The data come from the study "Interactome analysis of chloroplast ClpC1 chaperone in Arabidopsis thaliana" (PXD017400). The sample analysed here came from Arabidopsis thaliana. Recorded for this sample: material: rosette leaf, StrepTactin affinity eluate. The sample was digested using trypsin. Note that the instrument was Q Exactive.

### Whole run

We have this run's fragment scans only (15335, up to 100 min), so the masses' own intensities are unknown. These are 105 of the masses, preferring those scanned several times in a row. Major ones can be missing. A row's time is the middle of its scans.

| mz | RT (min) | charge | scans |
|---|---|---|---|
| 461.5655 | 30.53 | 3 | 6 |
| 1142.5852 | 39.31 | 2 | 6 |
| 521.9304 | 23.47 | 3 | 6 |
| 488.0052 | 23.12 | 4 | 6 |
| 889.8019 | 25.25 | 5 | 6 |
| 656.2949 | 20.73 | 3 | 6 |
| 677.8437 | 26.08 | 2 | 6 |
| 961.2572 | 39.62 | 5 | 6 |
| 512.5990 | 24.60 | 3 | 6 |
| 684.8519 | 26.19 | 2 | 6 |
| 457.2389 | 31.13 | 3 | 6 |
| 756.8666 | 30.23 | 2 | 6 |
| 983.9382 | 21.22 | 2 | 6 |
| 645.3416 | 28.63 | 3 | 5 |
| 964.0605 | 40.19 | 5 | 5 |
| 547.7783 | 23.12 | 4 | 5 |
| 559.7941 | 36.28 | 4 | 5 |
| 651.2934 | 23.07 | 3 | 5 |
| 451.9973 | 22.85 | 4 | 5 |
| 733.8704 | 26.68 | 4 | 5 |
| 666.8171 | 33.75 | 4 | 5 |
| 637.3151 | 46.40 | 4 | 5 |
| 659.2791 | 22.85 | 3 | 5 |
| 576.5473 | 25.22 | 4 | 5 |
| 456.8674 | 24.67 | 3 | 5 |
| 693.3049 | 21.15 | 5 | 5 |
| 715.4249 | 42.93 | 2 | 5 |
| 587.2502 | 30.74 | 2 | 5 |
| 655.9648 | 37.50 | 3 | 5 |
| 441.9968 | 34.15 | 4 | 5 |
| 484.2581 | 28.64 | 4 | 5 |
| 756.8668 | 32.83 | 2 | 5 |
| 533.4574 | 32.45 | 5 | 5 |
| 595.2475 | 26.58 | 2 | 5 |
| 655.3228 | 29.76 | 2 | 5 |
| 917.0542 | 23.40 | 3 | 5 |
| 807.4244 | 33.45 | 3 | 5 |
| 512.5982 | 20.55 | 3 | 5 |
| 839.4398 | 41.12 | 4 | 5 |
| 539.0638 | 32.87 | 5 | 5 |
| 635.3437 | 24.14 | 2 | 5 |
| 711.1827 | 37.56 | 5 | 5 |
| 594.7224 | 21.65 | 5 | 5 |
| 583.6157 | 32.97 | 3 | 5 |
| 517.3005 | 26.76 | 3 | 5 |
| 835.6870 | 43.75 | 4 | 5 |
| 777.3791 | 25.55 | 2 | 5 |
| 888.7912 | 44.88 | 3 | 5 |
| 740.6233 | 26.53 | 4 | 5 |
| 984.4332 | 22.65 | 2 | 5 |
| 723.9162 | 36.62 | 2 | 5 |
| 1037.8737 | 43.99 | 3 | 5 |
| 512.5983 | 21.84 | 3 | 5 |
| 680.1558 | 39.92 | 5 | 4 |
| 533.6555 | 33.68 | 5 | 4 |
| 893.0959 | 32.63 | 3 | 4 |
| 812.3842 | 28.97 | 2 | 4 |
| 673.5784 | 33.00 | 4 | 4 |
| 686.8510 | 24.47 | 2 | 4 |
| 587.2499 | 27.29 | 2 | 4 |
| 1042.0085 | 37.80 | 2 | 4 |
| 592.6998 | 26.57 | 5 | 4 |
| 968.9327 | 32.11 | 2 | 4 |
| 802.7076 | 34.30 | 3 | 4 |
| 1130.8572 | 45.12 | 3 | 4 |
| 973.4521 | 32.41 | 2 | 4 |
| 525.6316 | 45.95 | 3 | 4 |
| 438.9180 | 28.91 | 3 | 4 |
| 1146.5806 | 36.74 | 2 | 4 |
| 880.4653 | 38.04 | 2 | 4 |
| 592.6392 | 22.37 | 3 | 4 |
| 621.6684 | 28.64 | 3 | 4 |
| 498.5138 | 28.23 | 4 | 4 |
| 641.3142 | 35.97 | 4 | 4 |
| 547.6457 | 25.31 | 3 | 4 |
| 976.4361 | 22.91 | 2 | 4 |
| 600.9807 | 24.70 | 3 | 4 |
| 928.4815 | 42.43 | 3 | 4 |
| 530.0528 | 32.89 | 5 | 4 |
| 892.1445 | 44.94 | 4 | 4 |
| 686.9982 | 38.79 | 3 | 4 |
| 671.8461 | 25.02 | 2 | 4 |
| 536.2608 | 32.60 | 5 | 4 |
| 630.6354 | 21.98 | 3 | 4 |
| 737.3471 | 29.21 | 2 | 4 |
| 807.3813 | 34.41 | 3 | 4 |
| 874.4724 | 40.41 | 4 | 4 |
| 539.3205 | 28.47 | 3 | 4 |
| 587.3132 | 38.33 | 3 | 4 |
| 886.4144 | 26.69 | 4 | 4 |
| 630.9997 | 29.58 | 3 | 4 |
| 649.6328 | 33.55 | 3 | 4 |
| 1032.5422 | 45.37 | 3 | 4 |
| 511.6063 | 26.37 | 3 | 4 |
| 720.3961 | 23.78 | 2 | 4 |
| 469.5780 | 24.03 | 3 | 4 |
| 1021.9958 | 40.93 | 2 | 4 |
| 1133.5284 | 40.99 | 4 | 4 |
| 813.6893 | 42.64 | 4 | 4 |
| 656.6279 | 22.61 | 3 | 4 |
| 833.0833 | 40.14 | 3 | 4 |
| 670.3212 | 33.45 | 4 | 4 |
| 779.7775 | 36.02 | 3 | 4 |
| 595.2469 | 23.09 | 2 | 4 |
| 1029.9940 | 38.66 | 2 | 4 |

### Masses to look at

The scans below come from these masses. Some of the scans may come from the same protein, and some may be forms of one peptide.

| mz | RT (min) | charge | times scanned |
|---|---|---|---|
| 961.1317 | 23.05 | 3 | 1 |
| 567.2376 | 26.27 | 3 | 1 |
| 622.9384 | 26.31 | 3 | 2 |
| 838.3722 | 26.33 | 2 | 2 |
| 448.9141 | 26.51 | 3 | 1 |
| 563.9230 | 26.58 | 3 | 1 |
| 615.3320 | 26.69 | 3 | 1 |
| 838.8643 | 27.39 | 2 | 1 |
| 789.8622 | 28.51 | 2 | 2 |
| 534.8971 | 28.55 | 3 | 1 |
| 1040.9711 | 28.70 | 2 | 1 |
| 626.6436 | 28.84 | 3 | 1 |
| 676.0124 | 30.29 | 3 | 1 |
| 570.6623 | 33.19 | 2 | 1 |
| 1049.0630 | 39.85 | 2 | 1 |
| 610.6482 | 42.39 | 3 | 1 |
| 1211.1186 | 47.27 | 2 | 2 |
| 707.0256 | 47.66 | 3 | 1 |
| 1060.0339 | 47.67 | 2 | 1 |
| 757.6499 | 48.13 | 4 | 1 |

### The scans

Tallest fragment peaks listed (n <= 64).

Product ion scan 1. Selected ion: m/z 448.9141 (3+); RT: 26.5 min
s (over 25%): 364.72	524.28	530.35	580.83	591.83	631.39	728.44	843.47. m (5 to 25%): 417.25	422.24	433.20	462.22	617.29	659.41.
Call: SPIGFDPTLNKR
Match confidence: 0.99
Ion assignments: 364.72 y6(2+) | 422.24 y7(2+) | 524.28 y9(2+) | 530.35 y4 | 580.83 y10(2+) | 617.29 b6 | 631.39 y5 | 728.44 y6 | 843.47 y7

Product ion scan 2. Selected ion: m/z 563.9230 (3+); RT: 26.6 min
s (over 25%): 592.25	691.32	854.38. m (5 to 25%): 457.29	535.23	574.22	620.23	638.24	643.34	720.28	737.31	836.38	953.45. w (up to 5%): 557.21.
Call: YSNSDAVVYVGC(+57.02)GE(+14.02)R
Match confidence: 0.30
Competing matches: YSNSDAVVYVGC(+57.02)GER(+14.02) (0.05)
Ion assignments under the best match: 535.23 y4 | 592.25 y5 | 620.23 b6-H2O | 638.24 b6 | 691.32 y6 | 720.28 b7-NH3 | 737.31 b7 | 836.38 b8 | 854.38 y7 | 953.45 y8

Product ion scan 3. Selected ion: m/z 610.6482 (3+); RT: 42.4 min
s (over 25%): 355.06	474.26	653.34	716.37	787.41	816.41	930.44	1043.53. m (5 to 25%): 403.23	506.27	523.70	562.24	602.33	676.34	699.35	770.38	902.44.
Call: (+27.99)-NIIHFYNLANQAVER
Match confidence: 0.80
Ion assignments: 403.23 y3 | 474.26 y4 | 506.27 b4 | 602.33 y5 | 653.34 b5 | 699.35 y6-NH3 | 716.37 y6 | 770.38 y7-NH3 | 787.41 y7 | 816.41 b6 | 930.44 b7 | 1043.53 b8

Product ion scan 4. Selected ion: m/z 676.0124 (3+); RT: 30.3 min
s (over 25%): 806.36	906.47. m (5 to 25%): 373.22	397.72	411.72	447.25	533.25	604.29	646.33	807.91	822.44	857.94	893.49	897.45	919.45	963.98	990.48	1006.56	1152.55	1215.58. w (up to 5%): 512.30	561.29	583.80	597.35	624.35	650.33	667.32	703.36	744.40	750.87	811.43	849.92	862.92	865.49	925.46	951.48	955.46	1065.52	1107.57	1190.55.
Call: VDPTLREPQALC(+57.02)IC(+57.02)PTR
Match confidence: 0.99
Ion assignments: 373.22 y3 | 533.25 y4 | 646.33 y5 | 750.87 y12(2+) | 806.36 y6 | 811.43 b7 | 857.94 y14(2+) | 897.45 y15-H2O(2+) | 906.47 y15(2+) | 919.45 y7 | 955.46 y16-NH3(2+) | 963.98 y16(2+) | 990.48 y8 | 1107.57 b10 | 1215.58 y10

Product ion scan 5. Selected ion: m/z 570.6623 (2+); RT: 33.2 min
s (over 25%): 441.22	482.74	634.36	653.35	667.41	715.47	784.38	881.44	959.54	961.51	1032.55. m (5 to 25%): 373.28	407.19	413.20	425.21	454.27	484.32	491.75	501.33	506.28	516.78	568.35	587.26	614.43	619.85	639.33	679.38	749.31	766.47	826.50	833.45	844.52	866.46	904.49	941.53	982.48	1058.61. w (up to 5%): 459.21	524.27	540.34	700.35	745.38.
Call: not identified
Some peaks fit a peptide that may have been co-isolated: ASTPMFLMSR [z=2] - 506.28 y4 | 653.35 y5 | 784.38 y6 | 881.44 y7 | 982.48 y8

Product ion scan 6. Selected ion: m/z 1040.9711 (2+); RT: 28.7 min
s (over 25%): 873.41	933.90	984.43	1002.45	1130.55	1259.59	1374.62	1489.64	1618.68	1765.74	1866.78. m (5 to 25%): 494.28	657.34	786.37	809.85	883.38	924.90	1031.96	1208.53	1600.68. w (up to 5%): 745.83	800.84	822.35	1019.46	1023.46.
Call: LTTFEDDEKESEYGYVR
Match confidence: 0.99
Ion assignments: 494.28 y4 | 657.34 y5 | 786.37 y6 | 800.84 y13-H2O(2+) | 809.85 y13(2+) | 822.35 b7 | 873.41 y7 | 883.38 y14(2+) | 924.90 y15-H2O(2+) | 933.90 y15(2+) | 984.43 y16(2+) | 1002.45 y8 | 1031.96 precursor-H2O(2+) | 1130.55 y9 | 1208.53 b10 | 1259.59 y10 | 1374.62 y11 | 1489.64 y12 | 1600.68 y13-H2O | 1618.68 y13 | 1765.74 y14 | 1866.78 y15

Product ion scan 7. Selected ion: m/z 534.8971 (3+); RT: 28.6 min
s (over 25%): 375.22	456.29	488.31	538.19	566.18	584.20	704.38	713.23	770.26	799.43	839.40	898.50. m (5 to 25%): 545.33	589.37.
Call: FEDPAEGEDTLVEK, carrying an aluminium ion in place of three protons (+23.958 Da) at an undetermined site
Match confidence: 0.90
Ion assignments: 375.22 y3 | 488.31 y4 | 566.18 b5-H2O | 584.20 b5 | 589.37 y5 | 704.38 y6 | 713.23 b6 | 770.26 b7

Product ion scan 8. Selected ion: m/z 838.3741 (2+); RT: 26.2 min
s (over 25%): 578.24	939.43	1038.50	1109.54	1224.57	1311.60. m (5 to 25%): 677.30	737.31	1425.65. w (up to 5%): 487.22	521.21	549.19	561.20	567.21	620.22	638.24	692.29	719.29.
Call: YSNSDAVVYVGC(+57.02)GER
Match confidence: 0.99
Ion assignments: 521.21 y4 | 549.19 b5-H2O | 567.21 b5 | 578.24 y5 | 638.24 b6 | 677.30 y6 | 719.29 b7-H2O | 737.31 b7 | 939.43 y8 | 1038.50 y9 | 1109.54 y10 | 1224.57 y11 | 1311.60 y12 | 1425.65 y13

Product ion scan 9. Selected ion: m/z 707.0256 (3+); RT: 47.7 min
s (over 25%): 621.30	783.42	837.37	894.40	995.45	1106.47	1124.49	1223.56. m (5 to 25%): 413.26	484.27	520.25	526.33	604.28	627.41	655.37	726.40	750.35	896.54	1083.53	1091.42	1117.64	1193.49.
Call: AVEILEQLVETGSETMDVR
Match confidence: 0.99
Ion assignments: 520.25 y4 | 526.33 b5 | 604.28 y5-NH3 | 621.30 y5 | 655.37 b6 | 750.35 y6 | 783.42 b7 | 837.37 y7 | 894.40 y8 | 995.45 y9 | 1106.47 y10-H2O | 1124.49 y10 | 1223.56 y11

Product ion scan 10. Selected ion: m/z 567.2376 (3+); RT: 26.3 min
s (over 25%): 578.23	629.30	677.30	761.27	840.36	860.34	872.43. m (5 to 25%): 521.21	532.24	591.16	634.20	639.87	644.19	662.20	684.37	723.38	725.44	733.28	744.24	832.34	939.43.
Compared with scan 8, the neutral mass is about 23.96 Da heavier. Shared peaks include scan 8's y4, y5, y6 and y8. Moved by the same mass: that scan's b5 to 591.16, b6 to 662.20, b7 to 761.27.
Call: YSNSDAVVYVGC(+57.02)GER + an aluminium ion in place of three protons (+23.958 Da) (site open)
Match confidence: 0.90
Ion assignments: 521.21 y4 | 578.23 y5 | 591.16 b5 | 634.20 a6 | 644.19 b6-H2O | 662.20 b6 | 677.30 y6 | 733.28 a7 | 744.24 b7-NH3 | 761.27 b7 | 840.36 y7 | 860.34 b8 | 939.43 y8

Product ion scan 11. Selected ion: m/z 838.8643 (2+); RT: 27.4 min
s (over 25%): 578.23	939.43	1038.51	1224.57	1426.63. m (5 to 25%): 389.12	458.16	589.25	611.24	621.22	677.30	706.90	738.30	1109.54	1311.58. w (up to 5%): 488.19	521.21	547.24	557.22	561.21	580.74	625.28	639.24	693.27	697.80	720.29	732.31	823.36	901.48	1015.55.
Compared with scan 8, the neutral mass is about 0.98 Da heavier. The peaks in common include that scan's y4, y5, y6, y8, y9, y10, y11 and y12. Shifted by that mass: that scan's b6 to 639.24, b7 to 738.30, y13 to 1426.63.
Call: YSN(+0.98)SDAVVYVGC(+57.02)GER
Match confidence: 0.98
Ion assignments: 521.21 y4 | 561.21 y5-NH3 | 578.23 y5 | 621.22 b6-H2O | 639.24 b6 | 677.30 y6 | 720.29 b7-H2O | 738.30 b7 | 939.43 y8 | 1038.51 y9 | 1109.54 y10 | 1224.57 y11 | 1311.58 y12 | 1426.63 y13

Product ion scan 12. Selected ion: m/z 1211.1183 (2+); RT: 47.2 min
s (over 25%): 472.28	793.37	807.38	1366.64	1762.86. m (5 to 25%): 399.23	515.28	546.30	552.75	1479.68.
Call: VLDALFPSVLGGTC(+57.02)AIPGAFGC(+71.04)GK
Match confidence: 0.35
Ion assignments: 399.23 b4 | 807.38 y8 | 1366.64 y14 | 1479.68 y15 | 1762.86 y18

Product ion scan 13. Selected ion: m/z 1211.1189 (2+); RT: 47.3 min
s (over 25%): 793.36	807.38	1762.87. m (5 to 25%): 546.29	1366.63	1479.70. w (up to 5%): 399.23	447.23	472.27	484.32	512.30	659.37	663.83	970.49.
Call: VLDALFPSVLGGTC(+71.04)AIPGAFGC(+57.02)GK
Match confidence: 0.35
Ion assignments: 512.30 b5 | 659.37 b6 | 793.36 y8 | 1366.63 y14 | 1479.70 y15 | 1762.87 y18

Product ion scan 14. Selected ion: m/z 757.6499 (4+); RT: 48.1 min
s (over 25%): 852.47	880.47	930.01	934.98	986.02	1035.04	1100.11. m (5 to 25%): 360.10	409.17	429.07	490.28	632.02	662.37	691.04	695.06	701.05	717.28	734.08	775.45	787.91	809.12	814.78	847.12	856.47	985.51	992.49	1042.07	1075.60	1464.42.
Call: EDDLNEIVQLVGKDALAEGDKITLETAK
Match confidence: 0.90
Ion assignments: 360.10 b3 | 662.37 y6 | 775.45 y7 | 787.91 y15(2+) | 852.47 y24(3+) | 880.47 y17(2+) | 930.01 y18(2+) | 1042.07 y20-NH3(2+) | 1075.60 y10 | 1100.11 y21(2+)

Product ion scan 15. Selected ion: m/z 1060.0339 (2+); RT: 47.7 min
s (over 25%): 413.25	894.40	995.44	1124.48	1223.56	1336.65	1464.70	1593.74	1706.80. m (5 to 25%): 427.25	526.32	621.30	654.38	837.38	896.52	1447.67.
The same neutral mass as scan 9, in a different charge state and at about the same time. Shared peaks include that scan's b5, y5, y7, y8, y9, y10 and y11.
Call: AVEILEQLVETGSETMDVR
Match confidence: 0.99
Ion assignments: 413.25 b4 | 526.32 b5 | 621.30 y5 | 837.38 y7 | 894.40 y8 | 896.52 b8 | 995.44 y9 | 1124.48 y10 | 1223.56 y11 | 1336.65 y12 | 1447.67 y13-NH3 | 1464.70 y13 | 1593.74 y14 | 1706.80 y15

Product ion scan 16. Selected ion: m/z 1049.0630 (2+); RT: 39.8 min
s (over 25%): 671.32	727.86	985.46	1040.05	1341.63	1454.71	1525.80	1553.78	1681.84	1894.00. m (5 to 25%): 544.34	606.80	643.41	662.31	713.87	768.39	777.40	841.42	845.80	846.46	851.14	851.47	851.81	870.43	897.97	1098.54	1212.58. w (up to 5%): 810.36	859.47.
Call: EVLQREDDLNEIVQLVGK
Match confidence: 0.99
Ion assignments: 544.34 y5 | 606.80 b10(2+) | 643.41 y6 | 662.31 b11-H2O(2+) | 671.32 b11(2+) | 727.86 b12(2+) | 768.39 b13-H2O(2+) | 777.40 b13(2+) | 841.42 b14(2+) | 870.43 b7 | 897.97 b15(2+) | 985.46 b8 | 1040.05 precursor-H2O(2+) | 1098.54 b9 | 1212.58 b10 | 1341.63 b11 | 1454.71 b12 | 1553.78 b13 | 1681.84 b14 | 1894.00 b16

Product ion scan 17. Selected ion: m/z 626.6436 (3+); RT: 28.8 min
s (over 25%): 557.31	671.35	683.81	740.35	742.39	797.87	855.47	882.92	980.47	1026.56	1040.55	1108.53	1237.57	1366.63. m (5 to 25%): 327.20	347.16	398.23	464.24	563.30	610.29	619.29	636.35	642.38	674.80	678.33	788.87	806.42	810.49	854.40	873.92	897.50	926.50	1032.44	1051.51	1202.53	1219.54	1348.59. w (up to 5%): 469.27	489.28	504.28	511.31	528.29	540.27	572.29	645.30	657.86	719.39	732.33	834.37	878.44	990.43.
Call: LGIDLEEGAC(+71.04)KDVSETK
Match confidence: 0.90
Ion assignments: 464.24 y4 | 563.30 y5 | 610.29 y11-H2O(2+) | 619.29 y11(2+) | 674.80 y12-H2O(2+) | 678.33 y6 | 683.81 y12(2+) | 740.35 y13(2+) | 788.87 y14-H2O(2+) | 797.87 y14(2+) | 806.42 y7 | 854.40 y15(2+) | 873.92 y16-H2O(2+) | 882.92 y16(2+) | 980.47 y8 | 1051.51 y9 | 1108.53 y10 | 1219.54 y11-H2O | 1237.57 y11 | 1348.59 y12-H2O | 1366.63 y12

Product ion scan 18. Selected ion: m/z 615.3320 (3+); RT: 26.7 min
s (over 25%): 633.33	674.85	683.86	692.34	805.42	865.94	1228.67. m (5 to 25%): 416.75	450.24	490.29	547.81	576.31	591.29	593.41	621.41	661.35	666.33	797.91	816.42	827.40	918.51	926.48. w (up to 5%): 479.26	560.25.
Call: IVDC(+57.02)KPNVILTC(+57.02)NAVK
Match confidence: 0.99
Ion assignments: 591.29 y5 | 692.34 y6 | 805.42 y7 | 816.42 y14(2+) | 827.40 b7 | 865.94 y15(2+) | 918.51 y8 | 926.48 b8 | 1228.67 y11

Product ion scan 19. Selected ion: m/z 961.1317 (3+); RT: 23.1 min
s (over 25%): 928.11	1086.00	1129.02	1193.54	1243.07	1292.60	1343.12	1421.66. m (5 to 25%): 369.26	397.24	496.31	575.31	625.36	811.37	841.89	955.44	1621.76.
Call: VPTVVESSSSSTVEASNSAEKTEPTTEK
Match confidence: 0.90
Ion assignments: 397.24 b4 | 496.31 b5 | 575.31 y5 | 625.36 b6 | 811.37 y15(2+) | 928.11 y27(3+) | 955.44 precursor-NH3(3+) | 1129.02 y22(2+) | 1193.54 y23(2+) | 1243.07 y24(2+) | 1292.60 y25(2+) | 1343.12 y26(2+) | 1421.66 y13 | 1621.76 y15

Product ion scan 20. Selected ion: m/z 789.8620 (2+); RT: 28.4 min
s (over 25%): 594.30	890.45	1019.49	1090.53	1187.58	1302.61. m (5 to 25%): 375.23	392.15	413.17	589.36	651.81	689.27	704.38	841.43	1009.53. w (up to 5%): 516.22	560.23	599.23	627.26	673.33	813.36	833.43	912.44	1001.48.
Compared with scan 7, the neutral mass is about 23.96 Da lighter. The peaks in common include that scan's y3, y5 and y6. Moved by the same mass: scan 7's b5 to 560.23, b6 to 689.27.
Call: FEDPAEGEDTLVEK
Match confidence: 0.99
Ion assignments: 375.23 y3 | 392.15 b3 | 413.17 internal-EDPA | 560.23 b5 | 589.36 y5 | 594.30 y11(2+) | 599.23 internal-PAEGED | 651.81 y12(2+) | 689.27 b6 | 704.38 y6 | 833.43 y7 | 890.45 y8 | 1001.48 y9-H2O | 1019.49 y9 | 1090.53 y10 | 1187.58 y11 | 1302.61 y12

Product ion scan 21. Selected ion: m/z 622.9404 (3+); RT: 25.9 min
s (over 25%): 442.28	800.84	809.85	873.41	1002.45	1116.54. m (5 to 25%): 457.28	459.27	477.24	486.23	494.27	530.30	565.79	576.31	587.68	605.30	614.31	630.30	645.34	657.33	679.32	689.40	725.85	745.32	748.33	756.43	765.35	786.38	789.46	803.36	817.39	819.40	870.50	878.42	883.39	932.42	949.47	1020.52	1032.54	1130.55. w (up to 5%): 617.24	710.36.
Relative to scan 6, this peptide measures about 214.13 Da lighter. Shared peaks include that scan's y4, y5, y6, y7, y8, y9, y13(2+) and y14(2+).
Call: TFEDDEKESEYGYVR
Match confidence: 0.99
Ion assignments: 477.24 y4-NH3 | 494.27 y4 | 565.79 y9(2+) | 630.30 y10(2+) | 657.33 y5 | 745.32 y12(2+) | 786.38 y6 | 800.84 y13-H2O(2+) | 809.85 y13(2+) | 873.41 y7 | 883.39 y14(2+) | 1002.45 y8 | 1130.55 y9

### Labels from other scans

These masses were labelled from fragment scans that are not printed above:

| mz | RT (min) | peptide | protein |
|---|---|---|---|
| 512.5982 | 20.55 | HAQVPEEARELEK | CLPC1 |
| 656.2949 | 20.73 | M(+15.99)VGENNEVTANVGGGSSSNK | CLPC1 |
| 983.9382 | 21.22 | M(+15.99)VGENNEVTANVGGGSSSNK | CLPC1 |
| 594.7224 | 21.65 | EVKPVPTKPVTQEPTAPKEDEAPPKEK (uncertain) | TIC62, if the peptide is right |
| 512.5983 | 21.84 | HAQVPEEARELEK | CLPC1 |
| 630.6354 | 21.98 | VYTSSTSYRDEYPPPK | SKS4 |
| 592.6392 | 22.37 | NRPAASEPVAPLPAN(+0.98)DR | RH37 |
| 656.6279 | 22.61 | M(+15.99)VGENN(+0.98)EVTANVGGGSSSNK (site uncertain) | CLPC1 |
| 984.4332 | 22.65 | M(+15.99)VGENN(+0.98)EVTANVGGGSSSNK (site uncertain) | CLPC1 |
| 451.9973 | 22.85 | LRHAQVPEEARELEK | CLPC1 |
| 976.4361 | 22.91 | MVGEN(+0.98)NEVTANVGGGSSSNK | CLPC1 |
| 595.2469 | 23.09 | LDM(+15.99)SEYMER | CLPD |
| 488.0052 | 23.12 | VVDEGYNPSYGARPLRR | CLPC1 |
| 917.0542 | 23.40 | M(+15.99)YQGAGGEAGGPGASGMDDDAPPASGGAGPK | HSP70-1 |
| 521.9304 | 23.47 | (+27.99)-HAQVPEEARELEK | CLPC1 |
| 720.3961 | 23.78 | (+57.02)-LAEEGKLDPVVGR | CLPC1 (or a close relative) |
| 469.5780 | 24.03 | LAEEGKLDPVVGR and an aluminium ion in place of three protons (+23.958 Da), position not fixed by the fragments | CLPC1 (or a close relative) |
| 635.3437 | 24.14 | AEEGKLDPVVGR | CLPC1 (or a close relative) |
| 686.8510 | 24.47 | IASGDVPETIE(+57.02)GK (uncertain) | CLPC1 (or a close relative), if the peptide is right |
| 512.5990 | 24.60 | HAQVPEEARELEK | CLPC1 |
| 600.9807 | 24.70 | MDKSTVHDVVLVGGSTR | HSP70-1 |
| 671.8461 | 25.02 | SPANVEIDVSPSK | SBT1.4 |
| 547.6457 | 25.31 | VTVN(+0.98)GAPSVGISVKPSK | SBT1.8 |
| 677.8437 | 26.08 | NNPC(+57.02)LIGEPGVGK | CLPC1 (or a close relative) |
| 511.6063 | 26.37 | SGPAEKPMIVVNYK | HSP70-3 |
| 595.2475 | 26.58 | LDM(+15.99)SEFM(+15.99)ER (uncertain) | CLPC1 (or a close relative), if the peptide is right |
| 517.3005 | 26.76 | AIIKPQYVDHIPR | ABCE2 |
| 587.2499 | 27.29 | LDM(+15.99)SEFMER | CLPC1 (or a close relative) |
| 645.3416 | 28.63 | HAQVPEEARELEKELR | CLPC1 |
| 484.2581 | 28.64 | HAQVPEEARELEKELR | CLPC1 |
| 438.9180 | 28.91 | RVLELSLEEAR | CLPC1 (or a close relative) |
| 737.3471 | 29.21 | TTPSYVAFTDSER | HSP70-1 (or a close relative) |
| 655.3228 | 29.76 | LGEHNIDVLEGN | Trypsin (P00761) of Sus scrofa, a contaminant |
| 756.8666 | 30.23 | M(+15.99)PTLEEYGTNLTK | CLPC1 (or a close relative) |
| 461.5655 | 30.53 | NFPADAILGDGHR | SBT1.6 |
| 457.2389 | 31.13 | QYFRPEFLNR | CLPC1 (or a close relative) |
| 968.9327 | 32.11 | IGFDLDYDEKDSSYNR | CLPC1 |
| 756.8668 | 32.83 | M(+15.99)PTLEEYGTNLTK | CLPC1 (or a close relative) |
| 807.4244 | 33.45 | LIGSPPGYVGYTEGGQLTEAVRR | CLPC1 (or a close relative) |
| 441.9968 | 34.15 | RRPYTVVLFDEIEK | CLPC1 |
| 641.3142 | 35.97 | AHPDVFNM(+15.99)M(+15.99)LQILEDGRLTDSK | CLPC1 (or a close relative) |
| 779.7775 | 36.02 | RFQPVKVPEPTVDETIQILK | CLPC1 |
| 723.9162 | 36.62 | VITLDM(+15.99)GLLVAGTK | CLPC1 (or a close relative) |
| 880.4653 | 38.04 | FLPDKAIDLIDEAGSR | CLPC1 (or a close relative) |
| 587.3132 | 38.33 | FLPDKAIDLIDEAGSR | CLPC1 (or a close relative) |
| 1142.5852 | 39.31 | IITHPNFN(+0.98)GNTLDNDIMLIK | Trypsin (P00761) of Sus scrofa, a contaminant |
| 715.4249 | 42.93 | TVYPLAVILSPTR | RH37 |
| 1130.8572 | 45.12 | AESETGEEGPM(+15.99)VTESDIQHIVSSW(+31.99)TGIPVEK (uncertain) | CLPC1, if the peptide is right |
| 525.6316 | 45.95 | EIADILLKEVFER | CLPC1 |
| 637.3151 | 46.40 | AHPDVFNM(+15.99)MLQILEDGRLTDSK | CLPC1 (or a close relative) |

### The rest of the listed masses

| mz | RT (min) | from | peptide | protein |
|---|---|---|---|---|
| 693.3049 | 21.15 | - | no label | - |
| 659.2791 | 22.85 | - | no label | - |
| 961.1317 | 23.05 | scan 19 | VPTVVESSSSSTVEASNSAEKTEPTTEK | RH38 |
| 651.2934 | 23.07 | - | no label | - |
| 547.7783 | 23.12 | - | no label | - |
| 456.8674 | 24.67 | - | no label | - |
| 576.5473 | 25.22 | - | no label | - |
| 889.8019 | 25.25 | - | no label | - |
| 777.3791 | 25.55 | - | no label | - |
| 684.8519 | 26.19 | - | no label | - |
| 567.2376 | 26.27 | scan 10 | YSNSDAVVYVGC(+57.02)GER, carrying an aluminium ion in place of three protons (+23.958 Da) at an undetermined site | VHA-A |
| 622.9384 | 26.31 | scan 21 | TFEDDEKESEYGYVR | VHA-A |
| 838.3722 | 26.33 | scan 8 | YSNSDAVVYVGC(+57.02)GER | VHA-A |
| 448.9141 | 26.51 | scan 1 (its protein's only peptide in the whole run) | SPIGFDPTLNKR | MAK10 homologue (A0A5S9WXP3) (rests on one peptide) |
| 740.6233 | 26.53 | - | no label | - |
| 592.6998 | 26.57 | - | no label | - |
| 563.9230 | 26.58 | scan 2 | YSNSDAVVYVGC(+57.02)GE(+14.02)R (only a guess) | VHA-A, if the peptide is right |
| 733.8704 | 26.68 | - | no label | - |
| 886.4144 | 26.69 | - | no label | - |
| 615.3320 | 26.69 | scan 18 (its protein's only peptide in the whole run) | IVDC(+57.02)KPNVILTC(+57.02)NAVK | ACS (rests on one peptide) |
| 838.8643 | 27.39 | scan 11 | YSN(+0.98)SDAVVYVGC(+57.02)GER | VHA-A |
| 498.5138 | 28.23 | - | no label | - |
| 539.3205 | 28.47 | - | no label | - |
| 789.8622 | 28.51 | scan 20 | FEDPAEGEDTLVEK | VHA-A |
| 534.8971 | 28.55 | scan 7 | FEDPAEGEDTLVEK with an aluminium ion in place of three protons (+23.958 Da) (unlocalised) | VHA-A |
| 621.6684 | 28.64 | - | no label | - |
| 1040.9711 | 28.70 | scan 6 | LTTFEDDEKESEYGYVR | VHA-A |
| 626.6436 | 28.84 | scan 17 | LGIDLEEGAC(+71.04)KDVSETK | CCT8 |
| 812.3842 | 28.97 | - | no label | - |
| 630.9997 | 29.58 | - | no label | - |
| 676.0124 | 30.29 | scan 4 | VDPTLREPQALC(+57.02)IC(+57.02)PTR | RH38 |
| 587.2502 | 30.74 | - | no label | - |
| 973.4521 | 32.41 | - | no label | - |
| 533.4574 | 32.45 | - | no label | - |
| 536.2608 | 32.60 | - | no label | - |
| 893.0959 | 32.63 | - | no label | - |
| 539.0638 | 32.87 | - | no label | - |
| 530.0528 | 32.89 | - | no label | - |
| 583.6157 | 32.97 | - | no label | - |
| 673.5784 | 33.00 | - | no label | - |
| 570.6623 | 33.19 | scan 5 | no label | - |
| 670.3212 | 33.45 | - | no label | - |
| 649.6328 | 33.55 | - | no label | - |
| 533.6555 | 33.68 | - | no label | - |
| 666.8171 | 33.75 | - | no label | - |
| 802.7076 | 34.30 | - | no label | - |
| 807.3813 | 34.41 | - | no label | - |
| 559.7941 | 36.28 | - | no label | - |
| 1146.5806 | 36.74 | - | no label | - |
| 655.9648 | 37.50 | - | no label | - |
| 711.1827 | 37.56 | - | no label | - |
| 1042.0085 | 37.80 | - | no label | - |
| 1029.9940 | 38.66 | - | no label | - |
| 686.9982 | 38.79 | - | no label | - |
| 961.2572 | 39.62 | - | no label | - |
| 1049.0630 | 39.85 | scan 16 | EVLQREDDLNEIVQLVGK | VHA-A |
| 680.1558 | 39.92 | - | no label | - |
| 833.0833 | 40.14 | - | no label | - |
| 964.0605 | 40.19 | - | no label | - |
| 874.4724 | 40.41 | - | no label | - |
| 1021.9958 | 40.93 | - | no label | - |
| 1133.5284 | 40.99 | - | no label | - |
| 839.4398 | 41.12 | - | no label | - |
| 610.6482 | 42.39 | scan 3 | (+27.99)-NIIHFYNLANQAVER (uncertain) | VHA-A, if the peptide is right |
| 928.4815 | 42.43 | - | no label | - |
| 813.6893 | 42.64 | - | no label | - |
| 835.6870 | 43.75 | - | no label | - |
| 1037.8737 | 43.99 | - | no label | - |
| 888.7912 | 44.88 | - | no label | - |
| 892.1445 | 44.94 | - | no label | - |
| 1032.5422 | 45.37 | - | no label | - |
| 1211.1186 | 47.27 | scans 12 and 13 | VLDALFPSVLGGTC(+71.04)AIPGAFGC(+57.02)GK (only a guess) | VHA-A, if the peptide is right |
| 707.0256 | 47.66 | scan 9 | AVEILEQLVETGSETMDVR | CCT8 |
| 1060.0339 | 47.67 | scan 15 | AVEILEQLVETGSETMDVR | CCT8 |
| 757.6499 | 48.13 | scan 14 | EDDLNEIVQLVGKDALAEGDKITLETAK | VHA-A |

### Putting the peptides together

- Scans 4 and 19: 2 peptides of DEAD-box ATP-dependent RNA helicase 38 (RH38, Q93ZG7). These scans cover residues 8-35 and 156-172 of its 496 residues.
- Scans 6, 7, 8, 10, 11, 14, 16, 20 and 21: 6 peptides of V-type proton ATPase catalytic subunit A (VHA-A, O23654). These scans cover residues 9-25, 268-282, 484-516 and 590-603 of its 623 residues. Scans 2, 3, 12 and 13 may belong here too.
- Scans 9, 15 and 17: 2 peptides of T-complex protein 1 subunit theta (CCT8, Q94K05). These scans cover residues 139-157 and 481-497 of its 549 residues.